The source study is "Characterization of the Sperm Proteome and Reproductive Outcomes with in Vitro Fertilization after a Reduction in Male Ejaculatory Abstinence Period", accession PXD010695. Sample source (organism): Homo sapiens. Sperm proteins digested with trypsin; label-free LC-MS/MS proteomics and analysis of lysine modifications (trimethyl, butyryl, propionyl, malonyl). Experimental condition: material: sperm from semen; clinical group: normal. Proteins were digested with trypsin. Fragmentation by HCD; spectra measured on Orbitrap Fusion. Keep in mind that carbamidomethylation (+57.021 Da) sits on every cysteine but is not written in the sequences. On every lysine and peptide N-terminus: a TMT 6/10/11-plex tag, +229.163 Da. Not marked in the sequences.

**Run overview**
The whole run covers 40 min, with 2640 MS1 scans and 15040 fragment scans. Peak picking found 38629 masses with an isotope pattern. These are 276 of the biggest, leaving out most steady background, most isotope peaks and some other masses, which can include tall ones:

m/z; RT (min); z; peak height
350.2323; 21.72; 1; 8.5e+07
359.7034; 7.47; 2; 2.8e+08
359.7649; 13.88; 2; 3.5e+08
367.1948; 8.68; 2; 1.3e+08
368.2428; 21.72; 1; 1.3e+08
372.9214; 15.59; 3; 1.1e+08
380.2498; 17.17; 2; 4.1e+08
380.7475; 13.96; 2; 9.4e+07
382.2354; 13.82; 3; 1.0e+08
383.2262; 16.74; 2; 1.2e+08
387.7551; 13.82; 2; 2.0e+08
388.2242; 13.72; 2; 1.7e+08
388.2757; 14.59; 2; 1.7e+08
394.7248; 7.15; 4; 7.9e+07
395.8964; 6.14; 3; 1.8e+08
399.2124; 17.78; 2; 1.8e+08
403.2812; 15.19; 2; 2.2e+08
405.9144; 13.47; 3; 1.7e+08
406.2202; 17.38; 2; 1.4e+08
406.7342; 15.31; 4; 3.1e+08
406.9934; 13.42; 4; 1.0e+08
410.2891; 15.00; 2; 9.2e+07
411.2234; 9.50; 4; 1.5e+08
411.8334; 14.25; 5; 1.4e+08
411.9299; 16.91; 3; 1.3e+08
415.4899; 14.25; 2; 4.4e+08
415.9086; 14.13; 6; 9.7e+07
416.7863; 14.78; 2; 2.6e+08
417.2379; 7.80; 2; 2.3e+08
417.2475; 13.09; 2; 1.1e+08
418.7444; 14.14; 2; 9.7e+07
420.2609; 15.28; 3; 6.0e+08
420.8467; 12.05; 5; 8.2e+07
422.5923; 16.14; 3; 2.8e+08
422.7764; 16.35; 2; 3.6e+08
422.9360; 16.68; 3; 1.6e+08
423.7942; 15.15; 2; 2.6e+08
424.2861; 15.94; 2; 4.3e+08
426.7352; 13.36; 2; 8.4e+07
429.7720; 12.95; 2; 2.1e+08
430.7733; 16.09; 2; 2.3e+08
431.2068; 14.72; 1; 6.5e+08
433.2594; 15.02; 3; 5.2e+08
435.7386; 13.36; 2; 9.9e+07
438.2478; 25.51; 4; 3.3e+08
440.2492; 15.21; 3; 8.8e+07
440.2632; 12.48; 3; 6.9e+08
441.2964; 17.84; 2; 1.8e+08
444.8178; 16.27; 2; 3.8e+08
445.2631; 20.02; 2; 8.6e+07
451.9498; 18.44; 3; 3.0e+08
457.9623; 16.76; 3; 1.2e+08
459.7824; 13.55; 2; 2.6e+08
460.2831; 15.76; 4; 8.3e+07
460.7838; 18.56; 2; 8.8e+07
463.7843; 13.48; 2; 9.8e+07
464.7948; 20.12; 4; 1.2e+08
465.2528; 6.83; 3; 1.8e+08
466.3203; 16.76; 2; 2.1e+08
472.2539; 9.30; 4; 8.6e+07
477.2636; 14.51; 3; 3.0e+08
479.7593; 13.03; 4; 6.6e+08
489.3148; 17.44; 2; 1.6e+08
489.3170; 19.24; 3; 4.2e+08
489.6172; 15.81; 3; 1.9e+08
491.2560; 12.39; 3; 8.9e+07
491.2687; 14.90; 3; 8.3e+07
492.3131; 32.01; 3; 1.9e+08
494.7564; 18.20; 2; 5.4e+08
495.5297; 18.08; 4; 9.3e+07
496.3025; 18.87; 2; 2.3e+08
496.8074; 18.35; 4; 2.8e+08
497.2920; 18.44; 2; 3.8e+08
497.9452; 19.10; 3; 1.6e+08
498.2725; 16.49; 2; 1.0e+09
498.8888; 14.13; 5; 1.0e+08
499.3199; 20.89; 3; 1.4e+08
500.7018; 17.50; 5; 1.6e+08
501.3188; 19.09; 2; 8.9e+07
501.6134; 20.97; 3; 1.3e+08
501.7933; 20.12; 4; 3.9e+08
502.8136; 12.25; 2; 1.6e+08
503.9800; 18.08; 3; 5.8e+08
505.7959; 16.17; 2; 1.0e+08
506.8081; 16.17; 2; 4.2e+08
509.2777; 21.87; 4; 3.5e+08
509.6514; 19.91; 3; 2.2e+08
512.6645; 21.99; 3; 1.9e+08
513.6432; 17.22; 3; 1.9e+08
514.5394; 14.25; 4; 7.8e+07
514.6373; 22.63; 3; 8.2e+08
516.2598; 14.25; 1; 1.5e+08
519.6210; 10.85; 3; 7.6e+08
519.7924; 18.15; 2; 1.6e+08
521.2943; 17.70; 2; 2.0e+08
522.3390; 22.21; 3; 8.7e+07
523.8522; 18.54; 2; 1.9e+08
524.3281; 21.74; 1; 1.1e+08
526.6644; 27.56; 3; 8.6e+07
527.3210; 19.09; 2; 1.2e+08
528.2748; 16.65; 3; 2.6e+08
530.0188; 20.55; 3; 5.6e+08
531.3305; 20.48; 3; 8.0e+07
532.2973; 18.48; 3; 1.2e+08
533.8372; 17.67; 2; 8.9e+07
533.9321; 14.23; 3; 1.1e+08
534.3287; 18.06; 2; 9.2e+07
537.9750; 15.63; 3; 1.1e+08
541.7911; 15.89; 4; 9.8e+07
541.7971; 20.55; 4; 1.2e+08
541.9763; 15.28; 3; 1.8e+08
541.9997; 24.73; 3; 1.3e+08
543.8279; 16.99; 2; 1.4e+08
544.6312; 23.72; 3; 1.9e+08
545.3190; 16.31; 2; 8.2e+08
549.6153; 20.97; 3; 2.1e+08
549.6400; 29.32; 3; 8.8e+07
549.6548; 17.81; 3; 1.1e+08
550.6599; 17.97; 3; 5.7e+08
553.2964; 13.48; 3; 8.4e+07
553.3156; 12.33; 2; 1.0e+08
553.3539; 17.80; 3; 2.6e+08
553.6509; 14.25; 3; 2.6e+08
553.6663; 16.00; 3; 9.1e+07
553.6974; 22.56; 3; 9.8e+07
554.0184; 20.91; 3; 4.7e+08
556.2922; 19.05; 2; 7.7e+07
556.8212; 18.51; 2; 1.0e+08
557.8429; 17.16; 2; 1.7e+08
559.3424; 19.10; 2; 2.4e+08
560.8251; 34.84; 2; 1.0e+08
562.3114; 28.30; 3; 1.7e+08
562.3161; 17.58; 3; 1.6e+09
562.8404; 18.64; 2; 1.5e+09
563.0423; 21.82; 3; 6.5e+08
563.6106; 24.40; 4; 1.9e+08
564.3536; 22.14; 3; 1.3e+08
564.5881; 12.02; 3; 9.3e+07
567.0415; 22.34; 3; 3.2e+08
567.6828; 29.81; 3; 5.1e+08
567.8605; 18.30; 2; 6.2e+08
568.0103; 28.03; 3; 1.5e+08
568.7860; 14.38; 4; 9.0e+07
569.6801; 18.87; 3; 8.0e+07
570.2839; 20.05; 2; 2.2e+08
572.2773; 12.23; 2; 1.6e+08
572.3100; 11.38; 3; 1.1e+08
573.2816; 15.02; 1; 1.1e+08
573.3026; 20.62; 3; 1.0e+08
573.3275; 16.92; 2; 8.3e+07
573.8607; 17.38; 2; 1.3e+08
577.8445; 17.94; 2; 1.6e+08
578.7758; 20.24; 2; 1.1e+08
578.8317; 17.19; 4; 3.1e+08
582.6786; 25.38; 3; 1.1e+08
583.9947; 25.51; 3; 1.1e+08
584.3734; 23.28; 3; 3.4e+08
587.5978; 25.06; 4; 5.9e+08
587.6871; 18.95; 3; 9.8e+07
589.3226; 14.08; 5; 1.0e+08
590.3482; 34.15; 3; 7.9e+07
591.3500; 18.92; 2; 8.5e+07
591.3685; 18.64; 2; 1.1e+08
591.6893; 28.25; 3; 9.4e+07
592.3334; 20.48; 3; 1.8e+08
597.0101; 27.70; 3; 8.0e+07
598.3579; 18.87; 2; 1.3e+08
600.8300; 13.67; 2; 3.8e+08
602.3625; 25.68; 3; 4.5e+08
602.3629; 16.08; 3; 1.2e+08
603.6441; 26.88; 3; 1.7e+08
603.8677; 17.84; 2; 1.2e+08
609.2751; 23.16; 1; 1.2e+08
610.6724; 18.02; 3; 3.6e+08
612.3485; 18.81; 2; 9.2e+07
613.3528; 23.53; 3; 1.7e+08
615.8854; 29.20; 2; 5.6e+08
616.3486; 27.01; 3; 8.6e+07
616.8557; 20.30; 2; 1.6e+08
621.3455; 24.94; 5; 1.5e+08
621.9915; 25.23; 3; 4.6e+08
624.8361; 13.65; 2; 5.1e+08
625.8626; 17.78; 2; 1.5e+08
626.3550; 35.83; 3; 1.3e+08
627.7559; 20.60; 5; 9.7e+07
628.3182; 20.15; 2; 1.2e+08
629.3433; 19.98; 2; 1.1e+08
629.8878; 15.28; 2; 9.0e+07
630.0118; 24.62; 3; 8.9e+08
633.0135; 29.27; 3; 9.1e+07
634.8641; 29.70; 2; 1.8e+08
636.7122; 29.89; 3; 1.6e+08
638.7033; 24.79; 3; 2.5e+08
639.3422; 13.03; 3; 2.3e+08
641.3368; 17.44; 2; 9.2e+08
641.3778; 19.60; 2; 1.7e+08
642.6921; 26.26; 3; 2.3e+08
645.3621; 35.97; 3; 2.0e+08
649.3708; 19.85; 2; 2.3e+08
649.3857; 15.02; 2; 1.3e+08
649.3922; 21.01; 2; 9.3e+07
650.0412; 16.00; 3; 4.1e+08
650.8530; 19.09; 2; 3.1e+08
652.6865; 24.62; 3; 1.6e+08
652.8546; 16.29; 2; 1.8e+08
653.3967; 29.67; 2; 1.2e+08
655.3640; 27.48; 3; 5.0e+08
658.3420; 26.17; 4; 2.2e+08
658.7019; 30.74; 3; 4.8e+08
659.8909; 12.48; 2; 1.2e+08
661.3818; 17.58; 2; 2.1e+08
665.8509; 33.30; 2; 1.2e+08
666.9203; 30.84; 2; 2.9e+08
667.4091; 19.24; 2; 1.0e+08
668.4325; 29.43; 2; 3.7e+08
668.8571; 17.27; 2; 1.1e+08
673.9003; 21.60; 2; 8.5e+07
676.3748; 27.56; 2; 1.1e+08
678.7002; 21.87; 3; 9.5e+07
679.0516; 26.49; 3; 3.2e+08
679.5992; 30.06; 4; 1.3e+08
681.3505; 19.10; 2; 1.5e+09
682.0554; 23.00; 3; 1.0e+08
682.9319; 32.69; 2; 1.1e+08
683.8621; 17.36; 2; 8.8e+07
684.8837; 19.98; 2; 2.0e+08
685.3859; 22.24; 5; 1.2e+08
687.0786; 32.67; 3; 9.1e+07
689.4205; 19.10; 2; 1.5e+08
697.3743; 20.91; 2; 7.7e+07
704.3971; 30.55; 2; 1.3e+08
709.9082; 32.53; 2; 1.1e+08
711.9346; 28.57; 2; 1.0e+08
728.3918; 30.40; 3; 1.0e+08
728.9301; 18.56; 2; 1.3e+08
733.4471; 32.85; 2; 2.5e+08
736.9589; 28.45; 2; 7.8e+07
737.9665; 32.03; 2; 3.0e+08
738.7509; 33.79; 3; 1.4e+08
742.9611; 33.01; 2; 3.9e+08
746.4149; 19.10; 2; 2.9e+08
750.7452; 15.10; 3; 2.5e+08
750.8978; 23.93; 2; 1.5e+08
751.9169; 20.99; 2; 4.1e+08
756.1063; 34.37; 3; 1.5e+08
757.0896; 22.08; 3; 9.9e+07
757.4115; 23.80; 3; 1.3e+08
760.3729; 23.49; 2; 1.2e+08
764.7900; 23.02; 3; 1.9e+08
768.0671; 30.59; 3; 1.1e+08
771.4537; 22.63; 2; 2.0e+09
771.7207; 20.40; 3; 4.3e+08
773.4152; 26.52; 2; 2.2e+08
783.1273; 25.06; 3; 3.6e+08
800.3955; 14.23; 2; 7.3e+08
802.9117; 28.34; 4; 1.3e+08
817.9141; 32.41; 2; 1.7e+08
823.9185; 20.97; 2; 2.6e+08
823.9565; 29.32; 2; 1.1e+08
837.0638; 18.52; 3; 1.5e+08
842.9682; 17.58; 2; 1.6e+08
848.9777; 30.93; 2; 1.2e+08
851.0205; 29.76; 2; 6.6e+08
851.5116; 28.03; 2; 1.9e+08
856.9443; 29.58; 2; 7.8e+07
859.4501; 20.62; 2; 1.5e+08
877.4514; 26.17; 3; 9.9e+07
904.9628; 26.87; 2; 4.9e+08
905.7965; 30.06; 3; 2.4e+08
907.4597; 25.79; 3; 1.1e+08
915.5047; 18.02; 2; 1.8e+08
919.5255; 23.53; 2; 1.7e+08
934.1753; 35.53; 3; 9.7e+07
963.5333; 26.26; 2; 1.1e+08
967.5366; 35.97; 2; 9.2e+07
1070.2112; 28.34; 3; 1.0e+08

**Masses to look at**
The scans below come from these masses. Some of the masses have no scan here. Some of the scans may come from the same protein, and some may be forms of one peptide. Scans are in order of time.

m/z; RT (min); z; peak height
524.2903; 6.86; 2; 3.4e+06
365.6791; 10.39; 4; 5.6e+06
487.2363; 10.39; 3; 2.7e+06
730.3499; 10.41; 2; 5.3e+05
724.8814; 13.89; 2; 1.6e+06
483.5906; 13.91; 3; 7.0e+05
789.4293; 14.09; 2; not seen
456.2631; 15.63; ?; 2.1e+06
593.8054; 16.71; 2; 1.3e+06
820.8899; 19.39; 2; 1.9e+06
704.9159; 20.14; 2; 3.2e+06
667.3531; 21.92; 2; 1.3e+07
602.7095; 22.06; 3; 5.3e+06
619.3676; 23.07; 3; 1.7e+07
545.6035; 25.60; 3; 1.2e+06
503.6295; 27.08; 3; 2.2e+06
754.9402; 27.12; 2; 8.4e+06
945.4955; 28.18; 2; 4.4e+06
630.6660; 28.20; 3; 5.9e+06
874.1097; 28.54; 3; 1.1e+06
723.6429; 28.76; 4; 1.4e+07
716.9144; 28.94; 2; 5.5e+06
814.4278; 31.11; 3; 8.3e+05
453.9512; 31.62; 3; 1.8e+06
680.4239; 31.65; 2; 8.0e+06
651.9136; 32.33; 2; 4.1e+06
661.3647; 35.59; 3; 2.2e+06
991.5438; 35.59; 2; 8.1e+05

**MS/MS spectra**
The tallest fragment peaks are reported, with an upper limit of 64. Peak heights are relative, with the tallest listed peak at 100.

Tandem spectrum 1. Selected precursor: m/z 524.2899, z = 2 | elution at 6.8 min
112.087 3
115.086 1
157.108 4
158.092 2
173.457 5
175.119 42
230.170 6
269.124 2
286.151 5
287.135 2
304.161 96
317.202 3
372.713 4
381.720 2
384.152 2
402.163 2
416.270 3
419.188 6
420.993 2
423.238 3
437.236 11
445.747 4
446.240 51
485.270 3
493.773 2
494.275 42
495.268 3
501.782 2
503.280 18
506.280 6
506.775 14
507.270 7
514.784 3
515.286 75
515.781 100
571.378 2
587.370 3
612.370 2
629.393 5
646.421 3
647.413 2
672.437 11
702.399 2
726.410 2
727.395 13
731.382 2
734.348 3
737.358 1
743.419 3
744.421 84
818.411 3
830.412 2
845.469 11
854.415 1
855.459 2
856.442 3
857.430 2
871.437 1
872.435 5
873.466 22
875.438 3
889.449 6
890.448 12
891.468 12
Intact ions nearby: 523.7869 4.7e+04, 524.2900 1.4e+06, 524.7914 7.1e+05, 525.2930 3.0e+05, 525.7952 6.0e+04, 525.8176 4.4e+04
Peptide matches: {"SVGRDER": "95%"}
Interpreted peaks: 112.087 is Imm-R-NH3 | 157.108 is y1-H2O | 158.092 is y1-NH3 | 175.119 is y1 | 230.170 is whole tag | 286.151 is y2-H2O | 287.135 is y2-NH3 | 304.161 is y2 | 317.202 is b1 | 372.713 is b5++ | 402.163 is y3-NH3 | 416.270 is b2 | 419.188 is y3 | 437.236 is b6++ | 515.286 is p-H2O++ | 515.781 is p-NH3++ | 612.370 is b4-NH3 | 629.393 is b4 | 726.410 is b5-H2O | 727.395 is b5-NH3 | 731.382 is y6 | 744.421 is b5 | 845.469 is a6 | 855.459 is b6-H2O | 856.442 is b6-NH3 | 873.466 is b6

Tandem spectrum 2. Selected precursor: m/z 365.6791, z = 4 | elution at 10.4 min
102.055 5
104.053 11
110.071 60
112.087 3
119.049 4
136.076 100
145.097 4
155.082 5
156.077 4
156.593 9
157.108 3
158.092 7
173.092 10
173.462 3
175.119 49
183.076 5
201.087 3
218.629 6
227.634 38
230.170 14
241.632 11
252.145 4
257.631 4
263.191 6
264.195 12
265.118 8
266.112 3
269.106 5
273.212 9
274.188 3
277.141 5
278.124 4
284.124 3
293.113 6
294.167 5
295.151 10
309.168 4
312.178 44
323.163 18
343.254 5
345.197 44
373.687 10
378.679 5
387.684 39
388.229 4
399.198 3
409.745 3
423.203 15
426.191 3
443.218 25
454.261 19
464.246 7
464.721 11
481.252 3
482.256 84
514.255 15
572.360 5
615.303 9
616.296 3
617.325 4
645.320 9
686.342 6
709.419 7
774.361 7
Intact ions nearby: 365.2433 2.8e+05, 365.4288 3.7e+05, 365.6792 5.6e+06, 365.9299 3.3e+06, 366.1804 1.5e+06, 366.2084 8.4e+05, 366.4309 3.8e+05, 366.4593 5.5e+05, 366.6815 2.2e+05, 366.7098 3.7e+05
Peptide matches: {"DHYEATAMHR": "99%"}
Interpreted peaks: 102.055 is Imm-E | 104.053 is Imm-M | 110.071 is Imm-H | 112.087 is Imm-R-NH3 | 136.076 is Imm-Y | 145.097 is int. AT-CO | 155.082 is int. AT-H2O | 156.593 is y2++ | 157.108 is y1-H2O | 158.092 is y1-NH3 | 173.092 is int. AT | 175.119 is y1 | 183.076 is int. EA-H2O | 201.087 is int. EA | 230.170 is whole tag | 241.632 is b2++ | 257.631 is y4++ | 265.118 is int. YE-CO | 269.106 is int. MH | 293.113 is int. YE | 294.167 is y2-H2O | 295.151 is y2-NH3 | 312.178 is y2 | 323.163 is b3++ | 345.197 is b1 | 378.679 is b4-H2O++ | 387.684 is b4++ | 423.203 is b5++ | 426.191 is y3-NH3 | 443.218 is y3 | 454.261 is a2 | 464.246 is b2-H2O | 464.721 is b6-H2O++ | 482.256 is b2 | 514.255 is y4 | 615.303 is y5 | 617.325 is a3 | 645.320 is b3 | 686.342 is y6 | 774.361 is b4

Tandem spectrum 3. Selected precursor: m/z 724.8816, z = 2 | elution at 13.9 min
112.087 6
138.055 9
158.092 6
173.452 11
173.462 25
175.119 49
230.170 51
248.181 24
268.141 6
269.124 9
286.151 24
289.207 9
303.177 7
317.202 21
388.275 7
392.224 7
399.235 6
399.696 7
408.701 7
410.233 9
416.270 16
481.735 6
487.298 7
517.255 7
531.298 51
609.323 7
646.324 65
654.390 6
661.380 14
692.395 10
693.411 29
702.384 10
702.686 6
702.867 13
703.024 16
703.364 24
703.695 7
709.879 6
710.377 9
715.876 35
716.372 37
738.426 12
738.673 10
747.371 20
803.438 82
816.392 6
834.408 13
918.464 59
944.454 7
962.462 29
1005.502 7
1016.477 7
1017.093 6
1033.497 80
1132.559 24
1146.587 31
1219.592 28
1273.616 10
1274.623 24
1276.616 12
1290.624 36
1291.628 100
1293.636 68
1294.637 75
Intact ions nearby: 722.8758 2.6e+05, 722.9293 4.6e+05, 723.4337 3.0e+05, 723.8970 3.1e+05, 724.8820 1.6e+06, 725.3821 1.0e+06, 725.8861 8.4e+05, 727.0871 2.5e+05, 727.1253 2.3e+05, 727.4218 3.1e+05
Peptide matches: {"SVDDTSQAIQR": "99%"}
Interpreted peaks: 112.087 is Imm-R-NH3 | 158.092 is y1-NH3 | 175.119 is y1 | 230.170 is whole tag | 286.151 is y2-NH3 | 289.207 is a1 | 303.177 is y2 | 317.202 is b1 | 388.275 is a2 | 399.235 is y3-NH3 | 416.270 is b2 | 487.298 is y4 | 517.255 is y9++ | 531.298 is b3 | 646.324 is b4 | 702.384 is y6 | 715.876 is p-H2O++ | 716.372 is p-NH3++ | 747.371 is b5 | 803.438 is y7 | 816.392 is b6-H2O | 834.408 is b6 | 918.464 is y8 | 944.454 is b7-H2O | 962.462 is b7 | 1005.502 is a8 | 1016.477 is b8-NH3 | 1033.497 is b8 | 1132.559 is y10 | 1146.587 is b9

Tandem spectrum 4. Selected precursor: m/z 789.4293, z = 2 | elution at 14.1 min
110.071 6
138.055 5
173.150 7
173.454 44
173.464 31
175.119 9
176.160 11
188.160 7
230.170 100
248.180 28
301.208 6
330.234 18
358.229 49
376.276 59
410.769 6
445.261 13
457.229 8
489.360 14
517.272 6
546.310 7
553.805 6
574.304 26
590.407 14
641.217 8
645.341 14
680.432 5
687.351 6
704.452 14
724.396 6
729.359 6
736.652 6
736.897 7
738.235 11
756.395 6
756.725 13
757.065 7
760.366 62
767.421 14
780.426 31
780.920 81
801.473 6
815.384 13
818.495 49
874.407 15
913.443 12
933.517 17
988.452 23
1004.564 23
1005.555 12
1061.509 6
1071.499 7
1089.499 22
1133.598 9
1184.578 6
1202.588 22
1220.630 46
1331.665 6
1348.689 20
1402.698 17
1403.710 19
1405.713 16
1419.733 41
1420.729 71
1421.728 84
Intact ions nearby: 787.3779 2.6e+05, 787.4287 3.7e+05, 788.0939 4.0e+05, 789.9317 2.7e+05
Peptide matches: {"QSEADNNTLK": "99%"}
Interpreted peaks: 230.170 is whole tag | 330.234 is a1 | 358.229 is b1 | 376.276 is y1 | 445.261 is b2 | 489.360 is y2 | 546.310 is a3 | 574.304 is b3 | 590.407 is y3 | 645.341 is b4 | 704.452 is y4 | 760.366 is b5 | 780.426 is p-H2O++ | 780.920 is p-NH3++ | 801.473 is y5-NH3 | 818.495 is y5 | 874.407 is b6 | 933.517 is y6 | 988.452 is b7 | 1004.564 is y7 | 1061.509 is a8 | 1071.499 is b8-H2O | 1089.499 is b8 | 1133.598 is y8 | 1184.578 is b9-H2O | 1202.588 is b9 | 1220.630 is y9

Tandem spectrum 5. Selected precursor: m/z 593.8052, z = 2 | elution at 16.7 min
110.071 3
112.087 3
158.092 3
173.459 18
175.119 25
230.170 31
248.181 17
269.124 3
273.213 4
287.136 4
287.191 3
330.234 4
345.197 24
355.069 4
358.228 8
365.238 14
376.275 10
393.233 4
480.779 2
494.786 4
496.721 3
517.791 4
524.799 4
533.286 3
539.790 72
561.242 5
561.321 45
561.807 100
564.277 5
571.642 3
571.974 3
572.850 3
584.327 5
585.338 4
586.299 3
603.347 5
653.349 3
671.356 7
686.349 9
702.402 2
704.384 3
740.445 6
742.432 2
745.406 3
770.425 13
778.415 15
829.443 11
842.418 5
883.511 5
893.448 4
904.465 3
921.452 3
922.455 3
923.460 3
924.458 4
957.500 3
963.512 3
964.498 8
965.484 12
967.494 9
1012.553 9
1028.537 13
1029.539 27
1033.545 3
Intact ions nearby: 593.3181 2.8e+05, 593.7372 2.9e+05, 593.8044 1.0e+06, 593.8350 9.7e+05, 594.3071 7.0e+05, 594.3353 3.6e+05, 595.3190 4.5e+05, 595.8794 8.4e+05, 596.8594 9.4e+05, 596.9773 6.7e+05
Peptide matches: unassigned

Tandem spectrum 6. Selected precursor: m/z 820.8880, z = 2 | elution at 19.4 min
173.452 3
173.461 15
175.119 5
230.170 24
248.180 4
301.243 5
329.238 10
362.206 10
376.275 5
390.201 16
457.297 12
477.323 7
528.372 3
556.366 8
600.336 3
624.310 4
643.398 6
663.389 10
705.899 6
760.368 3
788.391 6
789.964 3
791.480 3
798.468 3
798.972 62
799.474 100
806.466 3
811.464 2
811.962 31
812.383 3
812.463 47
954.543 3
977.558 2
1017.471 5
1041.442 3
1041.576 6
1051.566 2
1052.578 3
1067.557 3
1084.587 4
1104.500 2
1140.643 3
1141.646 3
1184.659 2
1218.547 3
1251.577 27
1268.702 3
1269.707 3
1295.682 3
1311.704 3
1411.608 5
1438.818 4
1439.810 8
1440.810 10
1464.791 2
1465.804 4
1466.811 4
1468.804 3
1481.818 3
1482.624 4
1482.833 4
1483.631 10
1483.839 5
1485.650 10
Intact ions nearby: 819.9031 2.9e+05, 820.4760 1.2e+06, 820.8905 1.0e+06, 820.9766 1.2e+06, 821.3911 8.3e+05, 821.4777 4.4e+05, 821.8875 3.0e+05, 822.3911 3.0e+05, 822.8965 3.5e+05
Peptide matches: {"CPLCQESNFTR": "90%"}
Interpreted peaks: 175.119 is y1 | 230.170 is whole tag | 362.206 is a1 | 390.201 is b1 | 600.336 is b3 | 624.310 is y5 | 760.368 is b4 | 812.383 is p-NH3++ | 1017.471 is b6 | 1041.442 is y8 | 1104.500 is b7 | 1218.547 is b8 | 1251.577 is y10

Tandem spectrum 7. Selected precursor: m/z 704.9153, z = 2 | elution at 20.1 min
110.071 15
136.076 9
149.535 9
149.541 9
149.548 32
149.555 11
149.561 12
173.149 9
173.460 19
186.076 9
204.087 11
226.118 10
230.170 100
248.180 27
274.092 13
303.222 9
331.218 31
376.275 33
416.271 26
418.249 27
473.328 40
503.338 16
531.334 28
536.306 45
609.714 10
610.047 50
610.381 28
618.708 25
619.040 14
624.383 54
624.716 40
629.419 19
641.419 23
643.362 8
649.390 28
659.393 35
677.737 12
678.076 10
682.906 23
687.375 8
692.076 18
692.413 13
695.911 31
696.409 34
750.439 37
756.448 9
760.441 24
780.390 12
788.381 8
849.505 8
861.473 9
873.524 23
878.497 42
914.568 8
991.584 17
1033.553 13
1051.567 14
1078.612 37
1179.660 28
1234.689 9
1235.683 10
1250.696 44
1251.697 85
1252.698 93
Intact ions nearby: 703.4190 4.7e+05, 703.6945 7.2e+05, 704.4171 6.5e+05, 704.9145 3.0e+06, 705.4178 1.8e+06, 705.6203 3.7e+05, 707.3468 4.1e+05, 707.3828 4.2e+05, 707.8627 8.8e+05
Peptide matches: {"TSIQTLCK": "99%"}
Interpreted peaks: 230.170 is whole tag | 303.222 is a1 | 331.218 is b1 | 376.275 is y1 | 418.249 is b2 | 503.338 is a3 | 531.334 is b3 | 536.306 is y2 | 649.390 is y3 | 659.393 is b4 | 695.911 is p-H2O++ | 696.409 is p-NH3++ | 750.439 is y4 | 760.441 is b5 | 861.473 is y5-NH3 | 873.524 is b6 | 878.497 is y5 | 991.584 is y6 | 1033.553 is b7 | 1078.612 is y7

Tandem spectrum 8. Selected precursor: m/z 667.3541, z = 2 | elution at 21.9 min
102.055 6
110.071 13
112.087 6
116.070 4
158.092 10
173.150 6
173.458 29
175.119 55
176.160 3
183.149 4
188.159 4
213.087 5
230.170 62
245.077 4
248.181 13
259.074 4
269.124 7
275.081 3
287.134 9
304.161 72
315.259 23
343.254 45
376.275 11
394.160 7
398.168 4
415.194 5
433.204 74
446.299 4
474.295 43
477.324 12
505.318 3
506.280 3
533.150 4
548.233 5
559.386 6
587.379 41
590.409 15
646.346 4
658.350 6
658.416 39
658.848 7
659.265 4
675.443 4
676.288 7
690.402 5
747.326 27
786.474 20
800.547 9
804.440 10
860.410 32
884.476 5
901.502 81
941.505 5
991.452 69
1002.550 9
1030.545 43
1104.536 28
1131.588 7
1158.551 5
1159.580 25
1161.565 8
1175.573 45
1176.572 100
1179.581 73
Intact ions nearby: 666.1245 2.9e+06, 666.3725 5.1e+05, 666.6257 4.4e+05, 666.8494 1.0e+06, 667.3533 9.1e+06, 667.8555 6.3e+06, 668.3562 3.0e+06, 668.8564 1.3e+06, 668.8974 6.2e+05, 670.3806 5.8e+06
Peptide matches: {"LMLAQDEER": "99%"}
Interpreted peaks: 102.055 is Imm-E | 112.087 is Imm-R-NH3 | 158.092 is y1-NH3 | 175.119 is y1 | 230.170 is whole tag | 245.077 is int. DE | 287.134 is y2-NH3 | 304.161 is y2 | 315.259 is a1 | 343.254 is b1 | 415.194 is y3-H2O | 433.204 is y3 | 446.299 is a2 | 474.295 is b2 | 548.233 is y4 | 559.386 is a3 | 587.379 is b3 | 658.350 is p-H2O++ | 658.416 is b4 | 658.848 is p-H2O++ 13C | 659.265 is y5-NH3 | 676.288 is y5 | 747.326 is y6 | 786.474 is b5 | 860.410 is y7 | 884.476 is b6-NH3 | 901.502 is b6 | 991.452 is y8 | 1002.550 is a7 | 1030.545 is b7 | 1131.588 is a8 | 1159.580 is b8

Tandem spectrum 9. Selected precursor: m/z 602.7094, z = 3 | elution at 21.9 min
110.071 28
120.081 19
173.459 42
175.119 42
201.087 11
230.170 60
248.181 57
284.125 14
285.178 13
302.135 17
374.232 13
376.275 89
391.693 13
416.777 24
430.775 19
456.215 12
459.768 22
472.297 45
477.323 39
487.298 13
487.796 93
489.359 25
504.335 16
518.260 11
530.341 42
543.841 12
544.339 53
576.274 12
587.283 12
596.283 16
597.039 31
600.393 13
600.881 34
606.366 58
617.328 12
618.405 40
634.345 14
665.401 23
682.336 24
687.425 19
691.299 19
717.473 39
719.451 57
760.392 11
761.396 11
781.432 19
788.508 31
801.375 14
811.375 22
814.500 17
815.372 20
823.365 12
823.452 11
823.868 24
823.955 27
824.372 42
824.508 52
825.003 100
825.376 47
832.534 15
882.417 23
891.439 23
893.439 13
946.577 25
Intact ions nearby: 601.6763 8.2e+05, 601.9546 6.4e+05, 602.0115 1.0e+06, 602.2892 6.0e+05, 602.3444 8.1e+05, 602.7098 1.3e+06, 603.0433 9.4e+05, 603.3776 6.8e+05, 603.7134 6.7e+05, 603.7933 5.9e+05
Peptide matches: {"KCINIIETK": "99%"}
Interpreted peaks: 230.170 is whole tag | 374.232 is b2++ | 376.275 is y1 | 430.775 is b3++ | 477.323 is y2 | 487.796 is b4++ | 544.339 is b5++ | 597.039 is p-NH3+++ | 600.881 is b6++ | 606.366 is y3 | 665.401 is b7++ | 719.451 is y4 | 832.534 is y5 | 946.577 is y6

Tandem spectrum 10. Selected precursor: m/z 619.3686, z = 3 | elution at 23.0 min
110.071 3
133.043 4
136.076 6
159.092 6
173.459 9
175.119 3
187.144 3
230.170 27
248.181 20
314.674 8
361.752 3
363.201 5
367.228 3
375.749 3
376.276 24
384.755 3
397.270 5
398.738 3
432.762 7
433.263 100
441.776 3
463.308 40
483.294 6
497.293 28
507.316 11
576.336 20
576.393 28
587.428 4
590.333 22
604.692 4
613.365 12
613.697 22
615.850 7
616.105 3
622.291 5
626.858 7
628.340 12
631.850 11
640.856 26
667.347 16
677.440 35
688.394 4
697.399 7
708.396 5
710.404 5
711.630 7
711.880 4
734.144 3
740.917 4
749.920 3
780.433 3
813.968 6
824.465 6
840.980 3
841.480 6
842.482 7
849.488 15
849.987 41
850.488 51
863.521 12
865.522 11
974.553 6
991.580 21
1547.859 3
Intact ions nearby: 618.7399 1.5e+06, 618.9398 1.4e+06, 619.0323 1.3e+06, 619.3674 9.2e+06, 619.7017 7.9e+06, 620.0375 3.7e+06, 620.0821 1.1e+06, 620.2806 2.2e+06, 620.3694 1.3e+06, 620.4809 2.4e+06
Peptide matches: {"KYDQWTISK": "99%"}
Interpreted peaks: 136.076 is Imm-Y | 159.092 is Imm-W | 230.170 is whole tag | 375.749 is b2++ | 376.276 is y1 | 433.263 is b3++ | 463.308 is y2 | 497.293 is b4++ | 576.393 is y3 | 587.428 is b1 | 590.333 is b5++ | 613.365 is p-H2O+++ | 613.697 is p-NH3+++ | 631.850 is b6-H2O++ | 640.856 is b6++ | 677.440 is y4 | 688.394 is b7-H2O++ | 697.399 is b7++ | 740.917 is b8++ | 863.521 is y5 | 865.522 is b3 | 974.553 is y6-NH3 | 991.580 is y6

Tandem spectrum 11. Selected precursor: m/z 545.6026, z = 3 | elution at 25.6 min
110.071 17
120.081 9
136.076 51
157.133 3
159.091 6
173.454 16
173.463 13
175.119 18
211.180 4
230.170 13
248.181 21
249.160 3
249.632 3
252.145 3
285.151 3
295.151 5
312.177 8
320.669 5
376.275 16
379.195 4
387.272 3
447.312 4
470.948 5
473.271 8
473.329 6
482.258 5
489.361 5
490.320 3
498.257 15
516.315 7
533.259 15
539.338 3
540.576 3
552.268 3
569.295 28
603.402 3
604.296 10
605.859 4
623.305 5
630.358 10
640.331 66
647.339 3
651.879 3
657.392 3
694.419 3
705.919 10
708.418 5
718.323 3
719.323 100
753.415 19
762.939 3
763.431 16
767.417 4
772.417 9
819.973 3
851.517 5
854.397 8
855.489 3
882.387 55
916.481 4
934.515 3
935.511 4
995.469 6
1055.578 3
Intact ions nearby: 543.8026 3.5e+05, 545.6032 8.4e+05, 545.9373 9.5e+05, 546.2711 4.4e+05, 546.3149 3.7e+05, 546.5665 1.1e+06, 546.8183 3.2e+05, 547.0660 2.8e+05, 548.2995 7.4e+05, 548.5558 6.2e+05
Peptide matches: {"MGDADYLAAWHR": "99%"}
Interpreted peaks: 110.071 is Imm-H | 136.076 is Imm-Y | 159.091 is Imm-W | 175.119 is y1 | 230.170 is whole tag | 249.632 is y3++ | 285.151 is y4++ | 295.151 is y2-NH3 | 312.177 is y2 | 320.669 is y5++ | 498.257 is y3 | 533.259 is b3 | 552.268 is y4-NH3 | 569.295 is y4 | 604.296 is b4 | 623.305 is y5-NH3 | 640.331 is y5 | 719.323 is b5 | 753.415 is y6 | 854.397 is a6 | 882.387 is b6 | 916.481 is y7 | 995.469 is b7

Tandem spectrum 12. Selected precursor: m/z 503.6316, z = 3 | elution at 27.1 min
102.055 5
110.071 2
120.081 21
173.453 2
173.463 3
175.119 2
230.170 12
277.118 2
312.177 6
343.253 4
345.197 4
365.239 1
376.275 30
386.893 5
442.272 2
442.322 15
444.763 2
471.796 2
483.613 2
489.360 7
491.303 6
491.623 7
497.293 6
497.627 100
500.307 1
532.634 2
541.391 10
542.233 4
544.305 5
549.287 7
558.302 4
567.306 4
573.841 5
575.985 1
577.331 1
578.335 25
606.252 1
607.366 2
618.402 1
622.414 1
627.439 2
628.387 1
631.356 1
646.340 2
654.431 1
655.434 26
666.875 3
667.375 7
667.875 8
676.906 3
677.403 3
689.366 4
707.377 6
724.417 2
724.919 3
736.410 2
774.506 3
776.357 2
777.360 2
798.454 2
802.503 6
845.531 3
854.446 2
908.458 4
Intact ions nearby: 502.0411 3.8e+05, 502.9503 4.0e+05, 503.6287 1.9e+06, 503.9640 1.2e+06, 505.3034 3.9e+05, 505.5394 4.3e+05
Peptide matches: {"LVVNFESDK": "99%"}
Interpreted peaks: 102.055 is Imm-E | 120.081 is Imm-F | 230.170 is whole tag | 277.118 is int. FE | 343.253 is b1 | 376.275 is y1 | 442.322 is b2 | 491.303 is y2 | 497.627 is p-H2O+++ | 541.391 is b3 | 578.335 is y3 | 627.439 is a4 | 655.434 is b4 | 689.366 is y4-H2O | 707.377 is y4 | 774.506 is a5 | 802.503 is b5 | 854.446 is y5

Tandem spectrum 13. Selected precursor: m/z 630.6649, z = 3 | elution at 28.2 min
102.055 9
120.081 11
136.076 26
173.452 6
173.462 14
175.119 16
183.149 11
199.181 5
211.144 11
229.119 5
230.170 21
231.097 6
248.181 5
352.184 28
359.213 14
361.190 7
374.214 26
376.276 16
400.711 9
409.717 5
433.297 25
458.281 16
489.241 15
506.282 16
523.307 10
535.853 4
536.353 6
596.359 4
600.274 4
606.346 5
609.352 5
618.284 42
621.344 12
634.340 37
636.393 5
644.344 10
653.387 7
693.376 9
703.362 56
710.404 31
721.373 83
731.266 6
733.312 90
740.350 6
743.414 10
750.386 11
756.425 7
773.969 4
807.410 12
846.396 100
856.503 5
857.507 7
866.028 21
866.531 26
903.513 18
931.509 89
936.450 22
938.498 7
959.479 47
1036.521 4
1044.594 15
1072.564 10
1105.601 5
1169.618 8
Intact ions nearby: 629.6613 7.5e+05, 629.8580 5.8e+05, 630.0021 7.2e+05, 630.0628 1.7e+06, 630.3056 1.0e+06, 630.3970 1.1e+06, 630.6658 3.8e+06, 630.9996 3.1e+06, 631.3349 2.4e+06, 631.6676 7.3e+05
Peptide matches: {"EFQSPLILDEDQAR": "99%"}
Interpreted peaks: 102.055 is Imm-E | 120.081 is Imm-F | 175.119 is y1 | 183.149 is int. PL-CO | 211.144 is int. PL | 229.119 is int. LD | 230.170 is whole tag | 359.213 is b1 | 374.214 is y3 | 489.241 is y4 | 506.282 is b2 | 600.274 is y5-H2O | 606.346 is a3 | 618.284 is y5 | 634.340 is b3 | 693.376 is a4 | 703.362 is b4-H2O | 721.373 is b4 | 733.312 is y6 | 846.396 is y7 | 903.513 is a6 | 931.509 is b6 | 959.479 is y8 | 1044.594 is b7 | 1072.564 is y9 | 1169.618 is y10

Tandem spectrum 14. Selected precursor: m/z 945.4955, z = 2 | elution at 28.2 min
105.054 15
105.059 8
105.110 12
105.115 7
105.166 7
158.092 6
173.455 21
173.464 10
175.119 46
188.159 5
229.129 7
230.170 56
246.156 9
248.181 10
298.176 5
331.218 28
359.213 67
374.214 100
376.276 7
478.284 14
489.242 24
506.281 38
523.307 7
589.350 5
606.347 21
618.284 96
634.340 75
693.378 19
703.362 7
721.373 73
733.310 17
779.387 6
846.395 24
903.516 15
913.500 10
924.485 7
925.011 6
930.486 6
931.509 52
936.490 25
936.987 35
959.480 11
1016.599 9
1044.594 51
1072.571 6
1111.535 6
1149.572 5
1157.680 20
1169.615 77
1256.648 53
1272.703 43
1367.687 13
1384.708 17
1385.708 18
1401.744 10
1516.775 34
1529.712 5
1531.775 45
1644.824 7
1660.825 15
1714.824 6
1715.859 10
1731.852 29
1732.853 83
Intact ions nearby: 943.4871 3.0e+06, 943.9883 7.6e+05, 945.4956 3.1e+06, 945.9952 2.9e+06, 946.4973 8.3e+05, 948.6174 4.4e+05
Same neutral mass as scan 13, in a different charge state and at about the same time. Recurring here: that scan's y3, y4, y5, y6, y7, y8, y9 and y10.
Peptide matches: {"EFQSPLILDEDQAR": "99%"}
Interpreted peaks: 158.092 is y1-NH3 | 175.119 is y1 | 229.129 is y2-NH3 | 230.170 is whole tag | 246.156 is y2 | 298.176 is int. SPL | 331.218 is a1 | 359.213 is b1 | 374.214 is y3 | 478.284 is a2 | 489.242 is y4 | 506.281 is b2 | 606.347 is a3 | 618.284 is y5 | 634.340 is b3 | 693.378 is a4 | 703.362 is b4-H2O | 721.373 is b4 | 733.310 is y6 | 846.395 is y7 | 903.516 is a6 | 913.500 is b6-H2O | 931.509 is b6 | 936.490 is p-H2O++ | 936.987 is p-NH3++ | 959.480 is y8 | 1016.599 is a7 | 1044.594 is b7 | 1072.571 is y9 | 1157.680 is b8 | 1169.615 is y10 | 1256.648 is y11 | 1272.703 is b9 | 1367.687 is y12-NH3 | 1384.708 is y12 | 1385.708 is y12 13C | 1401.744 is b10 | 1516.775 is b11 | 1531.775 is y13 | 1644.824 is b12 | 1715.859 is b13

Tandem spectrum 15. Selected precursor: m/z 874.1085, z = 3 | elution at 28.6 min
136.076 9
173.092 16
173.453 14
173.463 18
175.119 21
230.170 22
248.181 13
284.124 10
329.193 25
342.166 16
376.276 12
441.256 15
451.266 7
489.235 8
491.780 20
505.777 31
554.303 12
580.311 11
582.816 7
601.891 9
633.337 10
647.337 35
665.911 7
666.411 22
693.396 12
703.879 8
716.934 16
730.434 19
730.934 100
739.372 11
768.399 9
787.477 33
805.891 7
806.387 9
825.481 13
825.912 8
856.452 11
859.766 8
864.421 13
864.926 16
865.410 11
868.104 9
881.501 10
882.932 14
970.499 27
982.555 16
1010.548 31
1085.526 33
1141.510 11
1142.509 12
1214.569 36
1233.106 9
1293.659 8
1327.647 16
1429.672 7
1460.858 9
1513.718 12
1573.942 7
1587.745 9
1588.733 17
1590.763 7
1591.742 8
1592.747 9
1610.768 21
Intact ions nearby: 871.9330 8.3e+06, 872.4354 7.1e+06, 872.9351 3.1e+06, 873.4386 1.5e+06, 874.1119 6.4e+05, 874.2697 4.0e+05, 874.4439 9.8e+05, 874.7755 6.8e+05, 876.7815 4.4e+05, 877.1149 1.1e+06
Peptide matches: {"RPTPAEEPGELEDNYLEYLR": "98%"}
Interpreted peaks: 136.076 is Imm-Y | 175.119 is y1 | 230.170 is whole tag | 284.124 is int. EPG | 441.256 is b6++ | 451.266 is y3 | 505.777 is b7++ | 554.303 is b8++ | 580.311 is y4 | 582.816 is b9++ | 647.337 is b10++ | 693.396 is y5 | 703.879 is b11++ | 768.399 is b12++ | 805.891 is y13++ | 806.387 is y13++ 13C | 825.912 is b13++ | 856.452 is y6 | 868.104 is p-H2O+++ | 881.501 is b6 | 882.932 is b14++ | 970.499 is y7 | 982.555 is a7 | 1010.548 is b7 | 1085.526 is y8 | 1214.569 is y9 | 1293.659 is b10 | 1327.647 is y10 | 1513.718 is y12 | 1592.747 is y13-H2O | 1610.768 is y13

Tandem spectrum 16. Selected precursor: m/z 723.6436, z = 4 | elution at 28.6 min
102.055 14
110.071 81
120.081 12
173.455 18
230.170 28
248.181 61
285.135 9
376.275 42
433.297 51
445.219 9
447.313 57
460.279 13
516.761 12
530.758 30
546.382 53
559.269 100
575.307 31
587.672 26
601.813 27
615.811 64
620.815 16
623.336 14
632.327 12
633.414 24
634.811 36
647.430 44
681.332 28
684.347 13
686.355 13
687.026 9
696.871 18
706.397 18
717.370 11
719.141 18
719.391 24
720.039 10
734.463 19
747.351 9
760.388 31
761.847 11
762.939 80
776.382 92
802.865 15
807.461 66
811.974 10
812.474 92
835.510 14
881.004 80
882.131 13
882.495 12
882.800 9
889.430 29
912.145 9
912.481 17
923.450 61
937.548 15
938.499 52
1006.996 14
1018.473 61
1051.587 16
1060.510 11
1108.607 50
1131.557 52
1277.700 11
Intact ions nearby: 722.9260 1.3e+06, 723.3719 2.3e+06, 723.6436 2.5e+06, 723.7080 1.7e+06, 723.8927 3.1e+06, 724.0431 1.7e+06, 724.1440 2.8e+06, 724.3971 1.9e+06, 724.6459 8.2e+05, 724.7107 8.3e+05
Peptide matches: unidentified

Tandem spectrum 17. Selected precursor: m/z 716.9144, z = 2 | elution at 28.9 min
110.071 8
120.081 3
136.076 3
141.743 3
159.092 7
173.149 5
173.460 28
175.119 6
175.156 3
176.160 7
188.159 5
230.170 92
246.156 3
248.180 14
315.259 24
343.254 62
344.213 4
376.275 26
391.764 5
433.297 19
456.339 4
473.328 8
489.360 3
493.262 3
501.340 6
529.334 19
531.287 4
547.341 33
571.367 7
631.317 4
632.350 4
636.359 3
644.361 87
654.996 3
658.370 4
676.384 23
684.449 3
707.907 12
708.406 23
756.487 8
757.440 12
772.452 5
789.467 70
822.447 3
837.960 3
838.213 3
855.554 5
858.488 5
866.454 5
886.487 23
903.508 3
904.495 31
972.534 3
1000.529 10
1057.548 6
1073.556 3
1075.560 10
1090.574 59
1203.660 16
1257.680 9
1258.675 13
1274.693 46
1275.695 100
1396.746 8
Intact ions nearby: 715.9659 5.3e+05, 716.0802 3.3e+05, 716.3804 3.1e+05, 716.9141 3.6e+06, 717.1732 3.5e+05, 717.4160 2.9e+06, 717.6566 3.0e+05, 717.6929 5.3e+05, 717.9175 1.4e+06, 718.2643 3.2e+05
Peptide matches: {"LWDLENGK": "99%"}
Interpreted peaks: 159.092 is Imm-W | 230.170 is whole tag | 315.259 is a1 | 343.254 is b1 | 376.275 is y1 | 433.297 is y2 | 501.340 is a2 | 529.334 is b2 | 547.341 is y3 | 644.361 is b3 | 658.370 is y4-H2O | 676.384 is y4 | 707.907 is p-H2O++ | 708.406 is p-NH3++ | 757.440 is b4 | 789.467 is y5 | 858.488 is a5 | 886.487 is b5 | 904.495 is y6 | 972.534 is a6 | 1000.529 is b6 | 1057.548 is b7 | 1073.556 is y7-NH3 | 1090.574 is y7

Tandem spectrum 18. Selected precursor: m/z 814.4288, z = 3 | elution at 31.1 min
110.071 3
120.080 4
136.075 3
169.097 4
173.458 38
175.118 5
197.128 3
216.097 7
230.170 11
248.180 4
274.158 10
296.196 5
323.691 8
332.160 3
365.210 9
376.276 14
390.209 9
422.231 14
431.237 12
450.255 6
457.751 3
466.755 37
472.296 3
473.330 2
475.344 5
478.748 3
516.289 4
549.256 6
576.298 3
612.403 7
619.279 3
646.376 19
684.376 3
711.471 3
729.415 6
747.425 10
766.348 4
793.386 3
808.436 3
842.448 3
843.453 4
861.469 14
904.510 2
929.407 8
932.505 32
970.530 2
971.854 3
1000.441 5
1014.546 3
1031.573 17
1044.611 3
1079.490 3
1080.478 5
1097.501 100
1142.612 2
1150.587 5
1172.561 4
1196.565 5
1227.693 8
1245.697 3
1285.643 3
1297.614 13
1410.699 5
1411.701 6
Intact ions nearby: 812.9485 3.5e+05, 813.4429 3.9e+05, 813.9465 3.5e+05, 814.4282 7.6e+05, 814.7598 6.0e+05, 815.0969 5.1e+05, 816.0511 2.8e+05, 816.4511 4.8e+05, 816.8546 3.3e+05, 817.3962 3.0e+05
Peptide matches: {"GYPVTNAVITVPAYFNDSQR": "99%"}
Interpreted peaks: 120.080 is Imm-F | 136.075 is Imm-Y | 169.097 is int. PA | 175.118 is y1 | 197.128 is int. PV | 216.097 is int. TN | 230.170 is whole tag | 332.160 is int. PAY | 390.209 is y3 | 450.255 is b2 | 549.256 is y9++ | 619.279 is y5 | 646.376 is b4 | 729.415 is b5-H2O | 747.425 is b5 | 766.348 is y6 | 843.453 is b6-H2O | 861.469 is b6 | 904.510 is a7 | 929.407 is y7 | 932.505 is b7 | 1000.441 is y8 | 1014.546 is b8-NH3 | 1031.573 is b8 | 1079.490 is y9-H2O | 1080.478 is y9-NH3 | 1097.501 is y9 | 1196.565 is y10 | 1227.693 is b10-H2O | 1245.697 is b10 | 1297.614 is y11 | 1410.699 is y12 | 1411.701 is y12 13C

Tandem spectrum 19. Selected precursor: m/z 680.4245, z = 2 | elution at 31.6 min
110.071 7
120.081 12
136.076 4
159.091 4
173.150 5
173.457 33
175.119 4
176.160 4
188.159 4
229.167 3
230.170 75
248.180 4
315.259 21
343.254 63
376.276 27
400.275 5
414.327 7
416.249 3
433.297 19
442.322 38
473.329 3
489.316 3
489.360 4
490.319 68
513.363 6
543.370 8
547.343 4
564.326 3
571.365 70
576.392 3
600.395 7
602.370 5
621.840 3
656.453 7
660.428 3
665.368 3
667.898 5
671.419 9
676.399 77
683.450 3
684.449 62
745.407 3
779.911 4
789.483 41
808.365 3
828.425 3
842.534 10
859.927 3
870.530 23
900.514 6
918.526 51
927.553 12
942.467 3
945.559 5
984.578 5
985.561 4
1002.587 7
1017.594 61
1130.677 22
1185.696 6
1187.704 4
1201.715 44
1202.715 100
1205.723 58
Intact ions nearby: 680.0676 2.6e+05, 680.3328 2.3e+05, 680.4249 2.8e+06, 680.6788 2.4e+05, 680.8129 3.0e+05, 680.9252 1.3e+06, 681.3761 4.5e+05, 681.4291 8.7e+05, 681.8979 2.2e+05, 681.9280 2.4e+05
Peptide matches: {"LVELWGGK": "99%"}
Interpreted peaks: 159.091 is Imm-W | 230.170 is whole tag | 315.259 is a1 | 343.254 is b1 | 376.276 is y1 | 414.327 is a2 | 433.297 is y2 | 442.322 is b2 | 490.319 is y3 | 543.370 is a3 | 571.365 is b3 | 656.453 is a4 | 671.419 is p-H2O++ | 676.399 is y4 | 684.449 is b4 | 789.483 is y5 | 842.534 is a5 | 870.530 is b5 | 900.514 is y6-H2O | 918.526 is y6 | 927.553 is b6 | 984.578 is b7 | 1017.594 is y7

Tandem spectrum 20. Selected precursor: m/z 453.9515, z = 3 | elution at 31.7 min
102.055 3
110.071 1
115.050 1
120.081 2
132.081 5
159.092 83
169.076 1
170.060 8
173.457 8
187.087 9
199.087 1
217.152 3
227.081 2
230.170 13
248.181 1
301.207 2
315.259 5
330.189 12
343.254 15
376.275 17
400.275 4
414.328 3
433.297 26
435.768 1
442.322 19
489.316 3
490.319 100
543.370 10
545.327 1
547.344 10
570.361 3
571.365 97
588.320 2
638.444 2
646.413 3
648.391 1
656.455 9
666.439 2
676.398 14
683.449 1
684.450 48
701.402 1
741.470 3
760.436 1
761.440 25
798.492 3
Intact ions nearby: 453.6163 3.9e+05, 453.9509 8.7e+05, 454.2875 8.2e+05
The same neutral mass as scan 19, in a different charge state and at about the same time. Shared peaks include scan 19's b1, b2, b3, b4, y1, y2, y3 and y4.
Peptide matches: {"LVELWGGK": "99%"}
Interpreted peaks: 102.055 is Imm-E | 115.050 is int. GG | 159.092 is Imm-W | 217.152 is y2++ | 230.170 is whole tag | 315.259 is a1 | 330.189 is y4-NH3++ | 343.254 is b1 | 376.275 is y1 | 414.328 is a2 | 433.297 is y2 | 442.322 is b2 | 490.319 is y3 | 543.370 is a3 | 571.365 is b3 | 656.455 is a4 | 666.439 is b4-H2O | 676.398 is y4 | 684.450 is b4

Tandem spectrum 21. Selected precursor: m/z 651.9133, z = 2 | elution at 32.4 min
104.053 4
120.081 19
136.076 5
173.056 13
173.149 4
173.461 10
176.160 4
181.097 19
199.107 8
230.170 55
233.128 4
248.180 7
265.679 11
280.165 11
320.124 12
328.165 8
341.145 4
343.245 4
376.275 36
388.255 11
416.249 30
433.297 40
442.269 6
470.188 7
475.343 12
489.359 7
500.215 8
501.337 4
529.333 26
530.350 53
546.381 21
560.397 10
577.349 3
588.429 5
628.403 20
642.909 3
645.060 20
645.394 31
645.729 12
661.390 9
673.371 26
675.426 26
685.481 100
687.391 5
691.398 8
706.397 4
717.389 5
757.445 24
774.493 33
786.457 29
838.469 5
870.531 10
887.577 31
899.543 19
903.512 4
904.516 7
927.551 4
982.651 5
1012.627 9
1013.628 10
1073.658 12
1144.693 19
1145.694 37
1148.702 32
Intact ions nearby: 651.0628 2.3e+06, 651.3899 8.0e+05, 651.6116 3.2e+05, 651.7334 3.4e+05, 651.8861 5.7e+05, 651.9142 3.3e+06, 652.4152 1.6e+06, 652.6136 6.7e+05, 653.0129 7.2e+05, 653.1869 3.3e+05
Peptide matches: {"WLVELGK": "99%"}
Interpreted peaks: 230.170 is whole tag | 376.275 is y1 | 388.255 is a1 | 416.249 is b1 | 433.297 is y2 | 501.337 is a2 | 529.333 is b2 | 546.381 is y3 | 628.403 is b3 | 642.909 is p-H2O++ | 675.426 is y4 | 757.445 is b4 | 774.493 is y5 | 870.531 is b5 | 887.577 is y6 | 927.551 is b6

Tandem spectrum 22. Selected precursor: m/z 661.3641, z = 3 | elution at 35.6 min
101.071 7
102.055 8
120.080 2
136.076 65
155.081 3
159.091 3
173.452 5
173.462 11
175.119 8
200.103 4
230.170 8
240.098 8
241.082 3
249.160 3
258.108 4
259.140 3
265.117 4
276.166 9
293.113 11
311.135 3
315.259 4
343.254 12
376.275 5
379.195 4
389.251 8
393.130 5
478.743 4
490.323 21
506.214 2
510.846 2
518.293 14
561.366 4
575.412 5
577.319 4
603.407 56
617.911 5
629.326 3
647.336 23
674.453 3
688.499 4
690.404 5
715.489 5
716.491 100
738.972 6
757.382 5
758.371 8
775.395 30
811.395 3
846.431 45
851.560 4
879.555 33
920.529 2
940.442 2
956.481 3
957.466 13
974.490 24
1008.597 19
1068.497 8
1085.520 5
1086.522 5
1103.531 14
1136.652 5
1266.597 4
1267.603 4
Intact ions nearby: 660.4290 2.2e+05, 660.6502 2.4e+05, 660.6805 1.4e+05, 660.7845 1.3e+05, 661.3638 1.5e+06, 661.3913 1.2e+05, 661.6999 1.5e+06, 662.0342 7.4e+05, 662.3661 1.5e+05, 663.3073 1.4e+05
Peptide matches: {"IFLLYEQAQEEITR": "99%"}
Interpreted peaks: 101.071 is Imm-Q | 102.055 is Imm-E | 120.080 is Imm-F | 136.076 is Imm-Y | 175.119 is y1 | 200.103 is int. QA | 230.170 is whole tag | 240.098 is int. EQ-H2O | 258.108 is int. EQ | 259.140 is y2-NH3 | 265.117 is int. YE-CO | 276.166 is y2 | 293.113 is int. YE | 315.259 is a1 | 343.254 is b1 | 379.195 is y6-H2O++ | 389.251 is y3 | 478.743 is y8-H2O++ | 490.323 is b2 | 518.293 is y4 | 575.412 is a3 | 603.407 is b3 | 629.326 is y5-H2O | 647.336 is y5 | 688.499 is a4 | 716.491 is b4 | 757.382 is y6-H2O | 758.371 is y6-NH3 | 775.395 is y6 | 846.431 is y7 | 851.560 is a5 | 879.555 is b5 | 956.481 is y8-H2O | 957.466 is y8-NH3 | 974.490 is y8 | 1008.597 is b6 | 1085.520 is y9-H2O | 1086.522 is y9-H2O 13C | 1103.531 is y9 | 1136.652 is b7 | 1266.597 is y10 | 1267.603 is y10 13C

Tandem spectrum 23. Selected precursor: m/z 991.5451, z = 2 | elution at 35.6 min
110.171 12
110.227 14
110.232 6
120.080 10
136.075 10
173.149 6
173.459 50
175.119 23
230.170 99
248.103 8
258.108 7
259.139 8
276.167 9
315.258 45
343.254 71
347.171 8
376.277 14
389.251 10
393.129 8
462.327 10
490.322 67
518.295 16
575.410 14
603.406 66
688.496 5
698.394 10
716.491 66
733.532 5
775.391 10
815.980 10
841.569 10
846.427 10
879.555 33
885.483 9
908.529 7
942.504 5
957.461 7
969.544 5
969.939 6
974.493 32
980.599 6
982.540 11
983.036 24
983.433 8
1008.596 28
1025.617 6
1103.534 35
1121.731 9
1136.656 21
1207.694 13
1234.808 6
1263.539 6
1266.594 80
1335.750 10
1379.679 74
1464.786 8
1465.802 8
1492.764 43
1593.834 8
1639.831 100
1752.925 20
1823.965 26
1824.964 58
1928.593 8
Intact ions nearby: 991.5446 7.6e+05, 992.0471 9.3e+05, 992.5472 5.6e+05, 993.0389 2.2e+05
The same neutral mass as scan 22, at another charge and at about the same time. Recurring here: that scan's y2, y3, y4, y6, y7, y8, y9 and y10.
Peptide matches: {"IFLLYEQAQEEITR": "99%"}
Interpreted peaks: 120.080 is Imm-F | 136.075 is Imm-Y | 175.119 is y1 | 230.170 is whole tag | 258.108 is int. EQ | 259.139 is y2-NH3 | 276.167 is y2 | 315.258 is a1 | 343.254 is b1 | 389.251 is y3 | 462.327 is a2 | 490.322 is b2 | 518.295 is y4 | 575.410 is a3 | 603.406 is b3 | 688.496 is a4 | 716.491 is b4 | 775.391 is y6 | 846.427 is y7 | 879.555 is b5 | 957.461 is y8-NH3 | 974.493 is y8 | 980.599 is a6 | 982.540 is p-H2O++ | 983.036 is p-NH3++ | 1008.596 is b6 | 1103.534 is y9 | 1136.656 is b7 | 1207.694 is b8 | 1266.594 is y10 | 1335.750 is b9 | 1379.679 is y11 | 1464.786 is b10 | 1465.802 is b10 13C | 1492.764 is y12 | 1593.834 is b11 | 1639.831 is y13

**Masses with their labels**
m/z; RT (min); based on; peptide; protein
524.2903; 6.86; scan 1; SVGRDER; TGM2
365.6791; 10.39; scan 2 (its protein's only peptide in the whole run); DHYEATAMHR; PSMD10 (rests on one peptide)
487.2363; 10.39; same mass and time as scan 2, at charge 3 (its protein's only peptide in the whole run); DHYEATAMHR; PSMD10 (rests on one peptide)
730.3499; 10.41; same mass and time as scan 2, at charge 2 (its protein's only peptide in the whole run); DHYEATAMHR; PSMD10 (rests on one peptide)
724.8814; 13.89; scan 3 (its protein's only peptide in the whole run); SVDDTSQAIQR; COLEC12 (rests on one peptide)
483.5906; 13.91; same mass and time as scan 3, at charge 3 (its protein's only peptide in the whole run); SVDDTSQAIQR; COLEC12 (rests on one peptide)
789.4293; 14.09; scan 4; QSEADNNTLK; TSGA10
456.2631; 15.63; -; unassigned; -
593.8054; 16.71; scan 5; unassigned; -
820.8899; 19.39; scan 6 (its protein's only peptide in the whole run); CPLCQESNFTR; RNF138 (rests on one peptide)
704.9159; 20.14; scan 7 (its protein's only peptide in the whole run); TSIQTLCK; TRAF3IP1 (rests on one peptide)
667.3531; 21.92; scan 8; LMLAQDEER; XPOT
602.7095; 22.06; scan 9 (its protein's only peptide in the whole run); KCINIIETK; OPHN1 (rests on one peptide)
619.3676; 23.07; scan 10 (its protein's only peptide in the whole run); KYDQWTISK; CCDC183 (rests on one peptide)
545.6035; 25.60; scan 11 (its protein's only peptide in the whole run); MGDADYLAAWHR; HDAC6 (rests on one peptide)
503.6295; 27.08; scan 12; LVVNFESDK; TGM2
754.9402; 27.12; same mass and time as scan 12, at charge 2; LVVNFESDK; TGM2
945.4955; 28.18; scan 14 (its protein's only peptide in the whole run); EFQSPLILDEDQAR; UAP1L1 (rests on one peptide)
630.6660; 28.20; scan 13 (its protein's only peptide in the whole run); EFQSPLILDEDQAR; UAP1L1 (rests on one peptide)
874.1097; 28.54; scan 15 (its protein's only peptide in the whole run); RPTPAEEPGELEDNYLEYLR; FHIP1B (rests on one peptide)
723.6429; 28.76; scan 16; unassigned; -
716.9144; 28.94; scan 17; LWDLENGK; SKIC8
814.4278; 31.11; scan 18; GYPVTNAVITVPAYFNDSQR; HSPA1A
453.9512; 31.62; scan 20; LVELWGGK; XPOT
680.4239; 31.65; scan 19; LVELWGGK; XPOT
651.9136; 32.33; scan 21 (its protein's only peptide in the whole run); WLVELGK; SLFNL1 (rests on one peptide)
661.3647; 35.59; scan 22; IFLLYEQAQEEITR; TSGA10
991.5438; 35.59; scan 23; IFLLYEQAQEEITR; TSGA10

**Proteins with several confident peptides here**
- Scans 1 and 12: 2 peptides of Protein-glutamine gamma-glutamyltransferase 2 (TGM2, P21980). These scans cover residues 430-436 and 664-672 of its 687 residues.
- Scans 4, 22 and 23: 2 peptides of Testis-specific gene 10 protein (TSGA10, Q9BZW7). These scans cover residues 64-77 and 433-442 of its 698 residues.
- Scans 8, 19 and 20: 2 peptides of Exportin-T (XPOT, O43592). These scans cover residues 635-643 and 852-859 of its 962 residues.